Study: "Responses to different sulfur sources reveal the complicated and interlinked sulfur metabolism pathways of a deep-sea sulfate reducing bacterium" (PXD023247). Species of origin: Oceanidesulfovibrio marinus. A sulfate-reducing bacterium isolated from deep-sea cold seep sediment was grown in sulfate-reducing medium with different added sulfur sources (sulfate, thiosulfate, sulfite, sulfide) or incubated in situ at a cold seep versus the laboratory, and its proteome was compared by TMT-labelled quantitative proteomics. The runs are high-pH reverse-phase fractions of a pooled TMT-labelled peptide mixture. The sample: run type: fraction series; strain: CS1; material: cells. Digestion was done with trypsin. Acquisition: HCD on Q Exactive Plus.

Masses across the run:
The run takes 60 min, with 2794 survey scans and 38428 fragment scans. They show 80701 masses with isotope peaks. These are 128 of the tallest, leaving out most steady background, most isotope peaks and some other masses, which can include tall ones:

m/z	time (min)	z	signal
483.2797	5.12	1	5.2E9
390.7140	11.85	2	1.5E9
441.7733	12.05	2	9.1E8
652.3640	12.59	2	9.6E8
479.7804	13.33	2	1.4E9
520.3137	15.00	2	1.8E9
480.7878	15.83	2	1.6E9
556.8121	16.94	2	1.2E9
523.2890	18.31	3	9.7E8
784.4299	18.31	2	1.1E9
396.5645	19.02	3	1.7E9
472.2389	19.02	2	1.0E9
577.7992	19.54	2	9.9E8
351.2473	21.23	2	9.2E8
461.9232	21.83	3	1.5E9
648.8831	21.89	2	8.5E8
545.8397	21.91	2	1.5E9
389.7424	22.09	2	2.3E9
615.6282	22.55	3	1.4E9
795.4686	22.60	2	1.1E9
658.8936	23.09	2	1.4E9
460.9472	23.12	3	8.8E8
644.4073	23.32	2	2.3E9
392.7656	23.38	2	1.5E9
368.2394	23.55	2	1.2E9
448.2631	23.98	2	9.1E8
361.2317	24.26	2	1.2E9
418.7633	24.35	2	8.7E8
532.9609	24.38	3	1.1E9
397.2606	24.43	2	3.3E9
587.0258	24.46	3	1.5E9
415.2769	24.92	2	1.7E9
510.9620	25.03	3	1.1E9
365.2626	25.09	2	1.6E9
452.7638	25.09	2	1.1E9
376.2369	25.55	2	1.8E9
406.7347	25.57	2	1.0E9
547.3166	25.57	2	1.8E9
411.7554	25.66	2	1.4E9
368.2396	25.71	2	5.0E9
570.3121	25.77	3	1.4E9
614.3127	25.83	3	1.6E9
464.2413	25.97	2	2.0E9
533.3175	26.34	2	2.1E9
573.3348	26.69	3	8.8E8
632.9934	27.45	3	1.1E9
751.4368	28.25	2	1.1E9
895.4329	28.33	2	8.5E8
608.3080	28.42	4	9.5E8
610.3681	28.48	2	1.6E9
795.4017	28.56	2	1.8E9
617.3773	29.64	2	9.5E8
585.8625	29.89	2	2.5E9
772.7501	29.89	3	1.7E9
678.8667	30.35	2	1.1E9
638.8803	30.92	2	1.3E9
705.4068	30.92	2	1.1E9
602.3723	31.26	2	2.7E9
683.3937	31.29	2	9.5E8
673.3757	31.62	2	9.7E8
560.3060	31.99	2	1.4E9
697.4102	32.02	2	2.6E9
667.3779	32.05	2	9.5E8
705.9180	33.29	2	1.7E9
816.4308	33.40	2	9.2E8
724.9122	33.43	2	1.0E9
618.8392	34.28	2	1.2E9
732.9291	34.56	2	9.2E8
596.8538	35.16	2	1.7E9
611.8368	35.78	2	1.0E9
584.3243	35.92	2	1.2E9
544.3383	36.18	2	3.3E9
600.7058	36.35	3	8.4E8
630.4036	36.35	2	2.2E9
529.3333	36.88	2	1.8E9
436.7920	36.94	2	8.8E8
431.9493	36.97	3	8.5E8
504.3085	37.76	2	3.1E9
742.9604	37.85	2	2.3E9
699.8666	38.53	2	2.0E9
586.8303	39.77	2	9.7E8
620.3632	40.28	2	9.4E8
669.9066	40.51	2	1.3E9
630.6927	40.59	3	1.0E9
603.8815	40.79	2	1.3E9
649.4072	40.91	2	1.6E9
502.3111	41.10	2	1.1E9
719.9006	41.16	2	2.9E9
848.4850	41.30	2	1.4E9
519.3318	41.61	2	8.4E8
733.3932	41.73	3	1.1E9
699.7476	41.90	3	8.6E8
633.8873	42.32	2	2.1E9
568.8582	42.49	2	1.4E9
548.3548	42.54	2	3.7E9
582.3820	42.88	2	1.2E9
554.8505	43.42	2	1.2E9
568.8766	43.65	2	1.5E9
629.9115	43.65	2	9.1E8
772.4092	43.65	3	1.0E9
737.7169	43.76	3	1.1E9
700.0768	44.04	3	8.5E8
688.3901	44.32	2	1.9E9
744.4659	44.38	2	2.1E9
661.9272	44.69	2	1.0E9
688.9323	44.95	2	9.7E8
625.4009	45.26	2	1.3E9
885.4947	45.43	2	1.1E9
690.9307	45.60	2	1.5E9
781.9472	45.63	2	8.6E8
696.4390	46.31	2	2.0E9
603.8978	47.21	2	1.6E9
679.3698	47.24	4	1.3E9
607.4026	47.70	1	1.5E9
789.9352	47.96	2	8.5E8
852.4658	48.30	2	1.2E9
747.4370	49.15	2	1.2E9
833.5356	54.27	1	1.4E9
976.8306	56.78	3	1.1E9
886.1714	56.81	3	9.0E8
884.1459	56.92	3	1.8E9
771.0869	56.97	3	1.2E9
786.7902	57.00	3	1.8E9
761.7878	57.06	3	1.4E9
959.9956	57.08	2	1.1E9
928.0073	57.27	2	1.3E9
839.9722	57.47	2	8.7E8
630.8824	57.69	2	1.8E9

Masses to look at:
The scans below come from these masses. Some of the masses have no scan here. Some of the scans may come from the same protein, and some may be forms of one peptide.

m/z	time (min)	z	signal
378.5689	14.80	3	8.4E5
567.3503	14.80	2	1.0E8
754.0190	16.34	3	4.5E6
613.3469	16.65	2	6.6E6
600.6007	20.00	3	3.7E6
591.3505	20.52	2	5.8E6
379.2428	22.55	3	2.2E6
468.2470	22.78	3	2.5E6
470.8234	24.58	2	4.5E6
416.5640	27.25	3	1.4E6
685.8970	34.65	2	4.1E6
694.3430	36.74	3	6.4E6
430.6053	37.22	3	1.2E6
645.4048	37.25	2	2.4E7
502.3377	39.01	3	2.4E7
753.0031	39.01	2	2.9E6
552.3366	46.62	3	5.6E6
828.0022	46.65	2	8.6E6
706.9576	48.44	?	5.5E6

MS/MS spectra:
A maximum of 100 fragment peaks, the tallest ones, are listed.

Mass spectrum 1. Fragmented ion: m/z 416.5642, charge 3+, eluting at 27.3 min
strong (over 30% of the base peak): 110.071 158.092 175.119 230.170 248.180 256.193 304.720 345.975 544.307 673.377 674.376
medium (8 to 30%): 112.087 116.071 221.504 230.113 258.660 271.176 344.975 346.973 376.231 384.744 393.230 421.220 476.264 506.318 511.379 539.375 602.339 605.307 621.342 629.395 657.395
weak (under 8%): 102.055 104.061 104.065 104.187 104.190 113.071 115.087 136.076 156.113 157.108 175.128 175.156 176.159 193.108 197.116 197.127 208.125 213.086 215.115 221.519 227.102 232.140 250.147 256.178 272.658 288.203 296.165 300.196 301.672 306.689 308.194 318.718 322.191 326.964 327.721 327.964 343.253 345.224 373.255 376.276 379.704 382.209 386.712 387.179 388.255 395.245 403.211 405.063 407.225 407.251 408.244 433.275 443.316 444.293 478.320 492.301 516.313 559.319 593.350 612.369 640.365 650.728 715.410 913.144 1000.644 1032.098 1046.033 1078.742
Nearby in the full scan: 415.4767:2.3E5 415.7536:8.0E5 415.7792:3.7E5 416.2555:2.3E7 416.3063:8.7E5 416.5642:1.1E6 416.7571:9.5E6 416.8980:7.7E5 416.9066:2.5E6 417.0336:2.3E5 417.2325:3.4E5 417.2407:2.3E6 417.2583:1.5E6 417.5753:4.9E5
Interpreted peaks: immonium E at 102.055 | immonium H at 110.071 | immonium R-NH3 at 112.087 | immonium Y at 136.076 | y1-H2O at 157.108 | y1-NH3 at 158.092 | y1 at 175.119 | y2-NH3 at 215.115 | tag ion at 230.170 | y2 at 232.140 | b3++ at 322.191 | y3 at 345.224 | b4++ at 386.712 | b1 at 393.230 | y4 at 476.264 | a2 at 478.320 | b2 at 506.318 | y5 at 605.307
Putative IDs:
- [+229.1629]-YLHEMLGR, probability 0.99

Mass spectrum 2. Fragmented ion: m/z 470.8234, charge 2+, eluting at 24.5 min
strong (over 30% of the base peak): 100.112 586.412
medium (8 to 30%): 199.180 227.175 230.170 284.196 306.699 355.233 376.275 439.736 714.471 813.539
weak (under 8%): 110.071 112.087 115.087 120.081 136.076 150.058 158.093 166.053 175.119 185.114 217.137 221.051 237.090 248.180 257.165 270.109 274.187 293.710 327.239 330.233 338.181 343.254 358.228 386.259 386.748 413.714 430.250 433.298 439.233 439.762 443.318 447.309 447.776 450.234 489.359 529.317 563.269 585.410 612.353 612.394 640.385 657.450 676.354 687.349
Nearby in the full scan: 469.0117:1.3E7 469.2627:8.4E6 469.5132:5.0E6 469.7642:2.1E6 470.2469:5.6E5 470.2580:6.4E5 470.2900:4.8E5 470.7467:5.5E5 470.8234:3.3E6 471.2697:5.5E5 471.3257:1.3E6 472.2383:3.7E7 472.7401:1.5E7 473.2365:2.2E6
Interpreted peaks: a2 at 199.180 | b2 at 227.175 | tag ion at 230.170 | b3 at 284.196 | a4 at 327.239 | b4 at 355.233 | y1 at 376.275 | y2 at 489.359 | y3 at 586.412 | y4 at 657.450 | y5 at 714.471
Putative IDs:
- LLGAPIK[+229.1629], probability 0.98

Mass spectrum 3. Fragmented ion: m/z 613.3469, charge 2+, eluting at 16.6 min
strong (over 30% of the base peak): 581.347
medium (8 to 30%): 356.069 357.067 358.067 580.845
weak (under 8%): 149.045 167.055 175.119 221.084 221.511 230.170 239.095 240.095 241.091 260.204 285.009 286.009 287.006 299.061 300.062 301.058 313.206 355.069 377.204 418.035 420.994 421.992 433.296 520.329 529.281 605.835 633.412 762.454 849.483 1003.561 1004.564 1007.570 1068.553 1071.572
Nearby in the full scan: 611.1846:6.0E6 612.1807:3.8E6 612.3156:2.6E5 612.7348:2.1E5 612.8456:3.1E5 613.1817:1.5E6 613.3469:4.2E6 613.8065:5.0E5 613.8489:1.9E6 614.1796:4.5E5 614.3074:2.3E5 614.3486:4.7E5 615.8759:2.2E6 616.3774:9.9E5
Interpreted peaks: tag ion at 230.170 | b1 at 377.204 | y2 at 433.296 | y3 at 520.329 | b3-CH4SO at 529.281 | precursor-CH4SO++ at 581.347 | y4 at 633.412 | y5 at 762.454 | y6 at 849.483
Putative IDs:
- [+229.1629]-M[+15.9949]SELSGK[+229.1629], probability 0.90

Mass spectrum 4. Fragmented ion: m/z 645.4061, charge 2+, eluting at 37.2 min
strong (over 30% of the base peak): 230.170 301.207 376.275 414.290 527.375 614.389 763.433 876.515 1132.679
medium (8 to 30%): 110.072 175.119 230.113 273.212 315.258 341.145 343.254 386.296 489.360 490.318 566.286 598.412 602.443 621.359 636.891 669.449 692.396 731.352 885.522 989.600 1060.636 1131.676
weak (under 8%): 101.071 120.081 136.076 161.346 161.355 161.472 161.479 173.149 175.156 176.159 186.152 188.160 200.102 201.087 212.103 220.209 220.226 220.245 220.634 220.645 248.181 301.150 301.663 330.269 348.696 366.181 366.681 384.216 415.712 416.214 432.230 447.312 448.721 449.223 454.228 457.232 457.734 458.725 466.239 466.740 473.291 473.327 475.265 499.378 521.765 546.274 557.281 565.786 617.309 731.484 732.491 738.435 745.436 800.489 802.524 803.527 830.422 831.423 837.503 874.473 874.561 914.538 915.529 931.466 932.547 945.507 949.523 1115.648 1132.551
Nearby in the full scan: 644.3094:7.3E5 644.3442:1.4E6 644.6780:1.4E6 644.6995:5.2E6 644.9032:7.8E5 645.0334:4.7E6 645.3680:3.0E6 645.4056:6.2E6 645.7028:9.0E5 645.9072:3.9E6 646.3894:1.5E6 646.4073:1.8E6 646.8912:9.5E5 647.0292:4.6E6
Interpreted peaks: tag ion at 230.170 | a1 at 273.212 | b1 at 301.207 | y1 at 376.275 | a2 at 386.296 | b2 at 414.290 | y2-NH3 at 473.291 | y2 at 490.318 | a3 at 499.378 | b3 at 527.375 | b4 at 598.412 | y3 at 621.359 | precursor-NH3++ at 636.891 | b5 at 669.449 | y4 at 692.396 | y5 at 763.433 | b6 at 800.489 | y6 at 876.515 | b7 at 914.538 | y7 at 989.600
Putative IDs:
- [+229.1629]-AIIAAMNK[+229.1629], probability 0.99
Probable second peptide in the scan: [+229.1629]-SDNANVTQAAELIK[+229.1629] (3+), giving b2 at 432.230 | y2 at 489.360 | b3 at 546.274 | y3 at 602.443 | b4 at 617.309 | b5 at 731.352 | y4 at 731.484 | y5 at 802.524 | b6 at 830.422 | b7 at 931.466

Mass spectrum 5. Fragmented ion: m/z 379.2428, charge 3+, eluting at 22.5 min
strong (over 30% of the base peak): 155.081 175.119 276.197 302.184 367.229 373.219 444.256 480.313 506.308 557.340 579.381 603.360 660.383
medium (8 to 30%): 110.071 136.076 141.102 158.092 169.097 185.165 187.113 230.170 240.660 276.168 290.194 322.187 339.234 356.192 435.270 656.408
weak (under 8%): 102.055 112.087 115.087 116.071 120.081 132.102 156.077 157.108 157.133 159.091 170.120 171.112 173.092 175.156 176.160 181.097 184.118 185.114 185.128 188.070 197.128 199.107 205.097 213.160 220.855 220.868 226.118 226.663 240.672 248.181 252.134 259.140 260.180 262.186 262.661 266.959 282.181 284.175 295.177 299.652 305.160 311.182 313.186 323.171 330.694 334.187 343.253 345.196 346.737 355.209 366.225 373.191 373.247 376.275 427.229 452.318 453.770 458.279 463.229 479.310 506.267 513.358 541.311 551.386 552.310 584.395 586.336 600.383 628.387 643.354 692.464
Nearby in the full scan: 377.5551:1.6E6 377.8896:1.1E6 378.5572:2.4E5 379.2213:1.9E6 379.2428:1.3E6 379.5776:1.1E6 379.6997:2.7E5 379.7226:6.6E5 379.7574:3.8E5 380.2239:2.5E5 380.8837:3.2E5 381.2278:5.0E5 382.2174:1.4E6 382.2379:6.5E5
Interpreted peaks: immonium H at 110.071 | immonium R-NH3 at 112.087 | internal-AP-CO at 141.102 | y1-H2O at 157.108 | internal-LA-CO at 157.133 | y1-NH3 at 158.092 | internal-AP at 169.097 | internal-PT-CO at 171.112 | y1 at 175.119 | internal-PT-H2O at 181.097 | b1++ at 184.118 | internal-LA at 185.128 | internal-LV-CO at 185.165 | y3++ at 187.113 | internal-PT at 199.107 | internal-LV at 213.160 | tag ion at 230.170 | b2++ at 240.660 | y2-NH3 at 259.140 | y2 at 276.168 | internal-LAP at 282.181 | b3++ at 290.194 | a1 at 339.234 | b4++ at 346.737 | y3-H2O at 355.209 | y3-NH3 at 356.192 | b1 at 367.229 | y3 at 373.219 | y4-NH3 at 427.229 | y4 at 444.256 | a2 at 452.318 | b2 at 480.313 | a3 at 551.386 | y5 at 557.340 | b3 at 579.381 | y6 at 656.408 | b4 at 692.464
Putative IDs:
- [+229.1629]-HLVLAPTR, probability 0.99

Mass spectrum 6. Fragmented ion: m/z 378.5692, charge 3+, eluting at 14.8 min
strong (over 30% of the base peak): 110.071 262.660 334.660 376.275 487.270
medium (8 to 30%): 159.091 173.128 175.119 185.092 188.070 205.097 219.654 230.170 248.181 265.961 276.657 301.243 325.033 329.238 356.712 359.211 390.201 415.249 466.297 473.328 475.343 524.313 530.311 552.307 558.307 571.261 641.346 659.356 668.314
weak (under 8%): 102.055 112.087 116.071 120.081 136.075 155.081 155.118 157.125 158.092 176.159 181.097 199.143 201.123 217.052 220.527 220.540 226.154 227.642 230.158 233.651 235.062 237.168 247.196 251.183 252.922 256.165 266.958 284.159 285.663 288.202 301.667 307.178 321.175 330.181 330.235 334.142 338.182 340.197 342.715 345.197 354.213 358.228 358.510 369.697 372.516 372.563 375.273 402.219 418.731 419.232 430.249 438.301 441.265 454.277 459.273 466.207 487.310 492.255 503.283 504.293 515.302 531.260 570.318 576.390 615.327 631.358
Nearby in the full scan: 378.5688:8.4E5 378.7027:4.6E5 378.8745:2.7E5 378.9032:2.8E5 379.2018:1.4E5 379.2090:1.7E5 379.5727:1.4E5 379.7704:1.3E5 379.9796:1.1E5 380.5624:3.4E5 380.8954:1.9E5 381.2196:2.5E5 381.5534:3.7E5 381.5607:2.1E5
Interpreted peaks: immonium E at 102.055 | tag ion at 230.170 | b1 at 359.211 | precursor-H2O+++ at 372.563 | y1 at 376.275 | b2 at 430.249 | a3 at 459.273 | y2 at 475.343 | b3 at 487.270 | a4 at 530.311 | b4 at 558.307 | y3 at 576.390 | a5 at 631.358 | b5-H2O at 641.346 | b5 at 659.356
Putative IDs:
- [+229.1629]-EAGATVK[+229.1629], probability 0.98

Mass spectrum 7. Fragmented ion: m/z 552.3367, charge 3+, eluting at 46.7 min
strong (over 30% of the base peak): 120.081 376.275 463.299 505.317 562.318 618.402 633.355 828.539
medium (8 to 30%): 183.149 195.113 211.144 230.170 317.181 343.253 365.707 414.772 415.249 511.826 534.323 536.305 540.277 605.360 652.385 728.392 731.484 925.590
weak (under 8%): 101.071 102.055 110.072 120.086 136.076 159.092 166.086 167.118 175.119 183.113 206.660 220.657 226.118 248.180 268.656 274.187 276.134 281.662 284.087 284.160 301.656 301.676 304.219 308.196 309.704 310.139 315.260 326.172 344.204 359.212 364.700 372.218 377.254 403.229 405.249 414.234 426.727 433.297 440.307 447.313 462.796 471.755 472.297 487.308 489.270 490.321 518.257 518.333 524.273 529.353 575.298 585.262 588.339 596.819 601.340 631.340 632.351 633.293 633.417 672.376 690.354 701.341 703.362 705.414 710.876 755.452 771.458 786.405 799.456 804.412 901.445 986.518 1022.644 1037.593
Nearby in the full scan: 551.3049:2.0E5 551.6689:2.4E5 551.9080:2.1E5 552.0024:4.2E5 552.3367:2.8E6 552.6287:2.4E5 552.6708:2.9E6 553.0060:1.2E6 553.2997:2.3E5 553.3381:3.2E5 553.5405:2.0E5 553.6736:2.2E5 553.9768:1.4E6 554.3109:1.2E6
Interpreted peaks: immonium Q at 101.071 | immonium E at 102.055 | immonium F at 120.081 | internal-PP-CO at 167.118 | internal-PL-CO at 183.149 | internal-PP at 195.113 | internal-PL at 211.144 | tag ion at 230.170 | internal-QF at 276.134 | internal-PPL at 308.196 | y3++ at 309.704 | y1 at 376.275 | internal-PPPL at 405.249 | y5++ at 414.772 | b2 at 415.249 | y6++ at 463.299 | y2-H2O at 487.308 | y2 at 505.317 | y7++ at 511.826 | internal-PPPLL at 518.333 | a3 at 534.323 | b3 at 562.318 | a4 at 605.360 | y3 at 618.402 | b4 at 633.355 | y4 at 731.484 | y5 at 828.539 | y6 at 925.590 | y7 at 1022.644 | b8 at 1037.593
Putative IDs:
- [+229.1629]-GQFAPPPLLEK[+229.1629], probability 0.99

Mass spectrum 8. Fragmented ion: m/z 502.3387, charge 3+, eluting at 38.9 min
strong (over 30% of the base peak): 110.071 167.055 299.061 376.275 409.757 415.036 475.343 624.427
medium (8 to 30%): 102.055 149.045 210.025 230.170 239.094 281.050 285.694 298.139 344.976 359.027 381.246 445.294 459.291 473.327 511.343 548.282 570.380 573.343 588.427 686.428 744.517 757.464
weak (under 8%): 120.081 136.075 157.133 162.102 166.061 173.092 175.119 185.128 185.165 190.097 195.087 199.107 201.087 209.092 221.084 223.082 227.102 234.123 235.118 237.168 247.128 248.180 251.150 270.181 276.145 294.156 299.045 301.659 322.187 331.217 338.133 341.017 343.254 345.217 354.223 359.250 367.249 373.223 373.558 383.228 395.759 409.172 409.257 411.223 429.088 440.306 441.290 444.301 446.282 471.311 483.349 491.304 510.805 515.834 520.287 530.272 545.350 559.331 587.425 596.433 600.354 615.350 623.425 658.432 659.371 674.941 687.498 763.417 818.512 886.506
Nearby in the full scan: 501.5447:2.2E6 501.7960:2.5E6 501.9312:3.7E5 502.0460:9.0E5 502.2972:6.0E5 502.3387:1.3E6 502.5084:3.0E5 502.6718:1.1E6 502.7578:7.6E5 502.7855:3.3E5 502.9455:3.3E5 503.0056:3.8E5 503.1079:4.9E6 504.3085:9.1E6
Interpreted peaks: immonium H at 110.071 | tag ion at 230.170 | internal-GVI at 270.181 | internal-HGV at 294.156 | internal-AIH at 322.187 | y1-NH3 at 359.250 | y1 at 376.275 | b5++ at 381.246 | b6++ at 409.757 | b2 at 440.306 | y6++ at 441.290 | b7++ at 459.291 | y2 at 475.343 | a3 at 483.349 | b3 at 511.343 | b8++ at 515.834 | y3 at 588.427 | a4 at 596.433 | b4 at 624.427 | y4 at 687.498 | y5 at 744.517 | b6 at 818.512
Putative IDs:
- [+229.1629]-PLAIHGVIVK[+229.1629], probability 0.99

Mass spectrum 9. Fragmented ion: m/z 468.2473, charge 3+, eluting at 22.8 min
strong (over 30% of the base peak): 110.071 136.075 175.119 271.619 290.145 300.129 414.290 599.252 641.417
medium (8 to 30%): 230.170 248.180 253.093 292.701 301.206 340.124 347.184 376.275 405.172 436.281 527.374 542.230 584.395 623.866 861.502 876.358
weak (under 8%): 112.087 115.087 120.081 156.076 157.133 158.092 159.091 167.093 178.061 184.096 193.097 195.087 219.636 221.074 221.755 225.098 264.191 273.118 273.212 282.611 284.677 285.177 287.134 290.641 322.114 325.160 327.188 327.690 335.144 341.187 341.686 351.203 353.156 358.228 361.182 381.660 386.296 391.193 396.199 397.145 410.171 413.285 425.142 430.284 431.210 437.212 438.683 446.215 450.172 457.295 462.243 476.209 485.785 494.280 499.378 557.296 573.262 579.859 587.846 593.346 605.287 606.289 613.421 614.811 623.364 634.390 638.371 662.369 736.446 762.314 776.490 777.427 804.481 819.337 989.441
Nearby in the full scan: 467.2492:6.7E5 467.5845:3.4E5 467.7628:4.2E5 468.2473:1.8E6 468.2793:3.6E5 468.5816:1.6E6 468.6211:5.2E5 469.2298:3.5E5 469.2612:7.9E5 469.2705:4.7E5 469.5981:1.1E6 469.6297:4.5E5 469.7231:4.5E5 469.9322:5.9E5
Interpreted peaks: immonium H at 110.071 | immonium R-NH3 at 112.087 | immonium Y at 136.075 | y1-NH3 at 158.092 | internal-GH-CO at 167.093 | y1 at 175.119 | internal-GH at 195.087 | internal-HD-CO at 225.098 | tag ion at 230.170 | internal-HD at 253.093 | y4++ at 271.619 | y2-NH3 at 273.118 | a1 at 273.212 | y2 at 290.145 | y5++ at 300.129 | b1 at 301.206 | y6++ at 381.660 | a2 at 386.296 | y3 at 405.172 | y7++ at 410.171 | b2 at 414.290 | internal-GHDD at 425.142 | y8++ at 438.683 | precursor-H2O+++ at 462.243 | a3 at 499.378 | b3 at 527.374 | y4 at 542.230 | b9++ at 557.296 | b4 at 584.395 | y5 at 599.252 | a5 at 613.421 | b10++ at 614.811 | b5 at 641.417 | y6 at 762.314 | a6 at 776.490 | b6 at 804.481 | y7 at 819.337 | b7 at 861.502 | y8 at 876.358 | y9 at 989.441
Putative IDs:
- [+229.1629]-ALLGGYGHDDR, probability 0.99

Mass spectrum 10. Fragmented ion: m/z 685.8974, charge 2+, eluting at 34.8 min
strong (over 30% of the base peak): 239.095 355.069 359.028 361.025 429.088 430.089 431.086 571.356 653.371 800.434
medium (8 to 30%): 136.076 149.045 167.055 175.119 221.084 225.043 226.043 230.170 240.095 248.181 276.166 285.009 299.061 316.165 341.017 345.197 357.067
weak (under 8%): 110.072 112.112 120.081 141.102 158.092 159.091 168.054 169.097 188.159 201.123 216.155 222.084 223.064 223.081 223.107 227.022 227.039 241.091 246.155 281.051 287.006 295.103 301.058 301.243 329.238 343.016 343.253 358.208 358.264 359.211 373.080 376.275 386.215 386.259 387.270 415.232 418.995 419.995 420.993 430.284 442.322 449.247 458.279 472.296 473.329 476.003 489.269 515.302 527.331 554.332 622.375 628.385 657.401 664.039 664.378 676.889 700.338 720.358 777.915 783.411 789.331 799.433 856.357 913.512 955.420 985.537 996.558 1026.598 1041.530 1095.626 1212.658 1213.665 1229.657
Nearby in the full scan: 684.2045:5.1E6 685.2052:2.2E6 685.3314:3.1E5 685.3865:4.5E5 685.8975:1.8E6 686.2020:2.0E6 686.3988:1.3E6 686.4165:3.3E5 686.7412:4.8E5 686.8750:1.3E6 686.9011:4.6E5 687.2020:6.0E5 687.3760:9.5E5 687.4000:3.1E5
Interpreted peaks: y1-NH3 at 158.092 | y1 at 175.119 | tag ion at 230.170 | b1 at 345.197 | y3-NH3 at 358.208 | a2 at 430.284 | b2 at 458.279 | y5-NH3 at 554.332 | b3 at 571.356 | precursor-H2O++ at 676.889 | b5-NH3 at 783.411 | b5 at 800.434 | y8 at 913.512 | b7 at 996.558 | y9 at 1026.598
Putative IDs:
- [+229.1629]-DILNDPVTVR, probability 0.95

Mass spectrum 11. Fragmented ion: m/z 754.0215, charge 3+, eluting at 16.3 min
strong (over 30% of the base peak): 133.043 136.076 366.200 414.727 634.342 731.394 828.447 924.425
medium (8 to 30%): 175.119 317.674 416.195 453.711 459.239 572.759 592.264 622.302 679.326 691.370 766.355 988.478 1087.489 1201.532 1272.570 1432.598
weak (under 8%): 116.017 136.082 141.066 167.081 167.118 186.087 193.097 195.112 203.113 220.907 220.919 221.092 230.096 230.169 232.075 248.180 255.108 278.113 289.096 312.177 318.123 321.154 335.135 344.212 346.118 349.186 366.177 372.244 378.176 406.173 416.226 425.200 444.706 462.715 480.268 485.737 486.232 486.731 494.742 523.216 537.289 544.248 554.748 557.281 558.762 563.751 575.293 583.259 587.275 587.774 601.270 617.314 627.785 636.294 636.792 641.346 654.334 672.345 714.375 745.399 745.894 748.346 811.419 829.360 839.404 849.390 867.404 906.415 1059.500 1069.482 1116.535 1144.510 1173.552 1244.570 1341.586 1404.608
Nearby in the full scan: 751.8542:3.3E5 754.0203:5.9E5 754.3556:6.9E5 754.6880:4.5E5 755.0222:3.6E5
Interpreted peaks: immonium C(cam) at 133.043 | immonium Y at 136.076 | internal-PP-CO at 167.118 | y1 at 175.119 | internal-GGA at 186.087 | internal-YG-CO at 193.097 | internal-PP at 195.112 | internal-YG at 221.092 | tag ion at 230.169 | internal-AC[+57.0215] at 232.075 | internal-GYG at 278.113 | internal-GAC[+57.0215] at 289.096 | y2 at 312.177 | y6++ at 317.674 | internal-GYGG at 335.135 | b1 at 344.212 | internal-GGAC[+57.0215] at 346.118 | internal-PPPG at 349.186 | y7++ at 366.200 | y8++ at 414.727 | b2 at 459.239 | y4 at 480.268 | y9-NH3++ at 486.232 | y9++ at 494.742 | y5 at 537.289 | internal-PPGPAH at 557.281 | y18+++ at 601.270 | y6-NH3 at 617.314 | b3 at 622.302 | y6 at 634.342 | b4 at 679.326 | y7 at 731.394 | precursor-NH3+++ at 748.346 | b5 at 766.355 | y8-NH3 at 811.419 | y8 at 828.447 | a6 at 839.404 | b6-H2O at 849.390 | b6 at 867.404 | b7-H2O at 906.415 | b7 at 924.425 | y9 at 988.478 | a8 at 1059.500 | b8-H2O at 1069.482 | b8 at 1087.489 | y11 at 1116.535 | b9 at 1144.510 | y12 at 1173.552 | b10 at 1201.532 | a11 at 1244.570 | b11 at 1272.570 | a12 at 1404.608 | b12 at 1432.598
Putative IDs:
- [+229.1629]-NDYGSTGYGGAC[+57.0215]PPPGPAHR, probability 0.99

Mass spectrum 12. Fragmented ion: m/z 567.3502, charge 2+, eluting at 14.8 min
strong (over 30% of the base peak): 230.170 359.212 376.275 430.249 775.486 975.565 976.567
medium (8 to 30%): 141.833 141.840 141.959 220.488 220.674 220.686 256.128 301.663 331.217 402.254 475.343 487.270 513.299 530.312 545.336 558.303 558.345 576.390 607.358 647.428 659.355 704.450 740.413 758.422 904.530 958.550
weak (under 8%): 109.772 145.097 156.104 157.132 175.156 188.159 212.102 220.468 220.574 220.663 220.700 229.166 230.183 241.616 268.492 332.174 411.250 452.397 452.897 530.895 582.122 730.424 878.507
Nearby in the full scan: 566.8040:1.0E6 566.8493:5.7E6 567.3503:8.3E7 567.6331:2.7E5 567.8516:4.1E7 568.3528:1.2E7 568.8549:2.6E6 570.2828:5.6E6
Same neutral mass as scan 6, in a different charge state and at about the same time. Recurring here: that scan's b1, b2, b3, b4, b5, y1, y2 and y3.
Interpreted peaks: tag ion at 230.170 | a1 at 331.217 | b1 at 359.212 | y1 at 376.275 | a2 at 402.254 | b2 at 430.249 | y2 at 475.343 | b3 at 487.270 | a4 at 530.312 | b4 at 558.303 | precursor-H2O++ at 558.345 | y3 at 576.390 | y4 at 647.428 | b5 at 659.355 | y5 at 704.450 | a6 at 730.424 | b6-H2O at 740.413 | b6 at 758.422 | y6 at 775.486
Putative IDs:
- [+229.1629]-EAGATVK[+229.1629], probability 0.99

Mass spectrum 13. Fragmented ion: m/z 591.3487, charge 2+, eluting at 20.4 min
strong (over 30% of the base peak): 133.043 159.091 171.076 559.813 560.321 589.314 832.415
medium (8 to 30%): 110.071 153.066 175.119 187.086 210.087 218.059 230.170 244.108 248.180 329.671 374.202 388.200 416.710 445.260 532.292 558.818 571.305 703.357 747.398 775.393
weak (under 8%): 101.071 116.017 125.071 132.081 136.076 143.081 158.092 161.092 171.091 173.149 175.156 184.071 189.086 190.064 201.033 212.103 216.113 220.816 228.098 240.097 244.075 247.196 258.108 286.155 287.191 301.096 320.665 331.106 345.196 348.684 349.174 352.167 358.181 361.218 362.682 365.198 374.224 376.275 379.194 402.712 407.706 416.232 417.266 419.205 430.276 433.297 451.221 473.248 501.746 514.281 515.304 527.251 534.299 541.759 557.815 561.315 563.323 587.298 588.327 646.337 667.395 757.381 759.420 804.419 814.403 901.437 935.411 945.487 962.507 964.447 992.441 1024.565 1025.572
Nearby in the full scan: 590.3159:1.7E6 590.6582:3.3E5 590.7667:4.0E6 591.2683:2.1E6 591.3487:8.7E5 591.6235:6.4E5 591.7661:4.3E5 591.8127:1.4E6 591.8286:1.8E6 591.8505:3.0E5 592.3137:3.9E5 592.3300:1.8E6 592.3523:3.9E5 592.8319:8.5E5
Interpreted peaks: immonium Y at 136.076 | tag ion at 230.170 | b1 at 345.196 | y1 at 376.275 | b2 at 416.232 | y2 at 433.297 | b3 at 515.304 | y4 at 667.395
Putative IDs:
- [+229.1629]-DAVYAGK[+229.1629], probability 0.90

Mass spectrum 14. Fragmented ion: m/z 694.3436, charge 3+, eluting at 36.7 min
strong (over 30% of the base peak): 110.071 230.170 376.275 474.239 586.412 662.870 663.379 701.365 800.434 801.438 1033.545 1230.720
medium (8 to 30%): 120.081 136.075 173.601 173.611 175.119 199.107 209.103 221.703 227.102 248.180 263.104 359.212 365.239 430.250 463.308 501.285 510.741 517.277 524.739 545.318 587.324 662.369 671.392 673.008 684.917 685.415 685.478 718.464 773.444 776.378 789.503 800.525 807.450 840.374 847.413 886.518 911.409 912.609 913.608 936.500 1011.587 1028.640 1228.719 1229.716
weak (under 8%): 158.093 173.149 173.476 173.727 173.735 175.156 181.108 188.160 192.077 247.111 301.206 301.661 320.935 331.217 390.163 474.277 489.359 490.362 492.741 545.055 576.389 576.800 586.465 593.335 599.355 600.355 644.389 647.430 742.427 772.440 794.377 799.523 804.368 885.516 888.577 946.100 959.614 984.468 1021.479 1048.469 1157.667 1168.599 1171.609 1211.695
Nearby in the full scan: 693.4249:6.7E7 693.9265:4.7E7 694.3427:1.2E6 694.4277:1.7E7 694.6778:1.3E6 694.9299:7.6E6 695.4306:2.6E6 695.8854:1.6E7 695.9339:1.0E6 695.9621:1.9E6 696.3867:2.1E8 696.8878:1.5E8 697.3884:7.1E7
Interpreted peaks: immonium H at 110.071 | immonium Y at 136.075 | y1-NH3 at 158.093 | y1 at 175.119 | tag ion at 230.170 | a1 at 365.239 | internal-PEY at 390.163 | y3 at 474.277 | y8++ at 517.277 | b7++ at 524.739 | y4 at 545.318 | y9-H2O++ at 576.800 | y5 at 644.389 | precursor-CH4SO+++ at 673.008 | b5-CH4SO at 776.378 | b12++ at 804.368 | y6 at 807.450 | b5 at 840.374 | b6-CH4SO at 847.413 | b6 at 911.409 | y7 at 936.500 | b7-CH4SO at 984.468 | y8 at 1033.545 | b7 at 1048.469
Putative IDs:
- [+229.1629]-YM[+15.9949]ANDAHPEYVAWLR, probability 0.99
Probable second peptide in the scan: [+229.1629]-EDLNVPLK[+229.1629] (2+), giving y1 at 376.275 | b2 at 474.239 | y2 at 489.359 | y3 at 586.412 | b3 at 587.324 | y4 at 685.478 | b4 at 701.365 | y5 at 799.523 | b5 at 800.434 | y6 at 912.609

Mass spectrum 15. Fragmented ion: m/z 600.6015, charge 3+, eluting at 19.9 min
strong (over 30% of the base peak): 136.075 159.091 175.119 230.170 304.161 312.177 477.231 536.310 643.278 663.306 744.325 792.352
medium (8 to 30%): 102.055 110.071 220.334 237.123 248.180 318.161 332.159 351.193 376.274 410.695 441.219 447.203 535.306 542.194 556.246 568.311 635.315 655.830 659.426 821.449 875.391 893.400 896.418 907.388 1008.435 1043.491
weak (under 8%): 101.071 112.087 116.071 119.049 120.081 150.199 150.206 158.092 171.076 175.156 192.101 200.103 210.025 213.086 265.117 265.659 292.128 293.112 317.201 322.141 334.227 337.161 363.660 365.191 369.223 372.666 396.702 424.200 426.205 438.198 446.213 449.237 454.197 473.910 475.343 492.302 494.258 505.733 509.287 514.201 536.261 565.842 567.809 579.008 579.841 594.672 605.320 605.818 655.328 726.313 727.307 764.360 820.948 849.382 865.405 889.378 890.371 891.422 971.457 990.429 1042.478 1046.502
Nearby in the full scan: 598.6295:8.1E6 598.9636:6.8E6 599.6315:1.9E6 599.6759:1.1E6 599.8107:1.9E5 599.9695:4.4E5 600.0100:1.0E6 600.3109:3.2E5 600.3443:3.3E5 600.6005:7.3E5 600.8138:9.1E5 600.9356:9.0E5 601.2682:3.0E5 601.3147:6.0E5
Interpreted peaks: immonium E at 102.055 | immonium H at 110.071 | immonium R-NH3 at 112.087 | immonium Y at 136.075 | y1-NH3 at 158.092 | immonium W at 159.091 | y1 at 175.119 | tag ion at 230.170 | internal-TY-CO at 237.123 | internal-TY at 265.117 | y2 at 312.177 | b1 at 317.201 | y5++ at 322.141 | y6-H2O++ at 363.660 | y6++ at 372.666 | y3 at 441.219 | a2 at 449.237 | y7++ at 454.197 | b2 at 477.231 | y4 at 556.246 | a3 at 635.315 | y5 at 643.278 | b3 at 663.306 | y6-H2O at 726.313 | y6 at 744.325 | a4 at 764.360 | b4 at 792.352 | a5 at 865.405 | b5-H2O at 875.391 | y7-H2O at 889.378 | b5 at 893.400 | y7 at 907.388 | y8-H2O at 990.429 | y8 at 1008.435
Putative IDs:
- [+229.1629]-SC[+57.0215]WETYTSDEHR, probability 0.99

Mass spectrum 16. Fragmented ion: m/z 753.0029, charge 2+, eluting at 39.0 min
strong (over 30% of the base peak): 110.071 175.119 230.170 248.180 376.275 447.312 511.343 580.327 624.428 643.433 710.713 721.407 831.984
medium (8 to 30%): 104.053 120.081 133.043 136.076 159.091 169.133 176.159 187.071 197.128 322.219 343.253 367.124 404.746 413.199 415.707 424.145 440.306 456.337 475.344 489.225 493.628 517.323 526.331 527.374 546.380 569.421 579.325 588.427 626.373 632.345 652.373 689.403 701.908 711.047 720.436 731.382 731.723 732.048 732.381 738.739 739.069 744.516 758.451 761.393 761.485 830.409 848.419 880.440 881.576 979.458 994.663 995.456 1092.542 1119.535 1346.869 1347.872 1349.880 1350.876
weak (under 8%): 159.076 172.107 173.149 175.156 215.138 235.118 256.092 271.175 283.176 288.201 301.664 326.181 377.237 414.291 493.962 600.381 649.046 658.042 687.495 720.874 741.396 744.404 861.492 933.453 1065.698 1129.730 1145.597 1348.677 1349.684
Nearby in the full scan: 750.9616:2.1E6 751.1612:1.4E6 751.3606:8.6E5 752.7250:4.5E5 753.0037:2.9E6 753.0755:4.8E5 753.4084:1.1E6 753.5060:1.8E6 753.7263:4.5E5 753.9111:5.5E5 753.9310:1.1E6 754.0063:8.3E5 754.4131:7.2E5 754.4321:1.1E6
The same neutral mass as scan 8, at another charge and at about the same time. Recurring here: that scan's b2, b3, b4, y1, y2, y3, y4 and y5.
Interpreted peaks: immonium H at 110.071 | tag ion at 230.170 | y1 at 376.275 | b2 at 440.306 | y2 at 475.344 | b3 at 511.343 | y3 at 588.427 | b4 at 624.428 | y4 at 687.495 | y5 at 744.516 | b5 at 761.485 | y6 at 881.576 | y7 at 994.663 | y8 at 1065.698 | b9 at 1129.730
Putative IDs:
- [+229.1629]-PLAIHGVIVK[+229.1629], probability 0.99

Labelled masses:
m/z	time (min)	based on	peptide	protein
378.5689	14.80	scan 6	[+229.1629]-EAGATVK[+229.1629]	Protease (A0A6P1ZHW7)
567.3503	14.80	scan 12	[+229.1629]-EAGATVK[+229.1629]	Protease (A0A6P1ZHW7)
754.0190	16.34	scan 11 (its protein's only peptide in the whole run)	[+229.1629]-NDYGSTGYGGAC[+57.0215]PPPGPAHR	Kinase inhibitor (A0A6P1Z9Y5) (rests on one peptide)
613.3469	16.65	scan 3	[+229.1629]-M[+15.9949]SELSGK[+229.1629]	Protease (A0A6P1ZHW7)
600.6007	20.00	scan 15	[+229.1629]-SC[+57.0215]WETYTSDEHR	M18 family aminopeptidase (A0ABX6NFK7)
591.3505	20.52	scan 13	[+229.1629]-DAVYAGK[+229.1629]	Protease (A0A6P1ZHW7)
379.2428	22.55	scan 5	[+229.1629]-HLVLAPTR	DEAD/DEAH box helicase (A0ABX6NKZ1)
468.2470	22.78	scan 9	[+229.1629]-ALLGGYGHDDR	M18 family aminopeptidase (A0ABX6NFK7)
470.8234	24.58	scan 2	LLGAPIK[+229.1629]	DEAD/DEAH box helicase (A0ABX6NKZ1)
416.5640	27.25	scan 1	[+229.1629]-YLHEMLGR	3-hydroxyacyl-CoA dehydrogenase family protein (A0ABX6NGQ7)
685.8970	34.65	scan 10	[+229.1629]-DILNDPVTVR	DEAD/DEAH box helicase (A0ABX6NKZ1)
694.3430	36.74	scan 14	[+229.1629]-YM[+15.9949]ANDAHPEYVAWLR	M18 family aminopeptidase (A0ABX6NFK7)
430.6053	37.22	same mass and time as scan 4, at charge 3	[+229.1629]-AIIAAMNK[+229.1629]	Protease (A0A6P1ZHW7)
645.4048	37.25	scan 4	[+229.1629]-AIIAAMNK[+229.1629]	Protease (A0A6P1ZHW7)
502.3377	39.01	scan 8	[+229.1629]-PLAIHGVIVK[+229.1629]	M18 family aminopeptidase (A0ABX6NFK7)
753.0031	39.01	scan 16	[+229.1629]-PLAIHGVIVK[+229.1629]	M18 family aminopeptidase (A0ABX6NFK7)
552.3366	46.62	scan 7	[+229.1629]-GQFAPPPLLEK[+229.1629]	3-hydroxyacyl-CoA dehydrogenase family protein (A0ABX6NGQ7)
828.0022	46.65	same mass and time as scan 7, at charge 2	[+229.1629]-GQFAPPPLLEK[+229.1629]	3-hydroxyacyl-CoA dehydrogenase family protein (A0ABX6NGQ7)
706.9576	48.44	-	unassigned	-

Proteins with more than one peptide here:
- Scans 1 and 7: 2 peptides of 3-hydroxyacyl-CoA dehydrogenase family protein (E8L03_13150, A0ABX6NGQ7). These scans cover residues 251-269 of its 319 residues.
- Scans 2, 5 and 10: 3 peptides of DEAD/DEAH box helicase (E8L03_05165, A0ABX6NKZ1). These scans cover residues 58-65, 180-189 and 342-348 of its 517 residues.
- Scans 3, 4, 6, 12 and 13: 4 peptides of Protease (DQK91_14170, A0A6P1ZHW7). These scans cover residues 1-7, 31-37, 44-50 and 167-174 of its 174 residues.
- Scans 8, 9, 14, 15 and 16: 4 peptides of M18 family aminopeptidase (E8L03_10840, A0ABX6NFK7). These scans cover residues 12-23, 136-145, 267-277 and 388-402 of its 474 residues.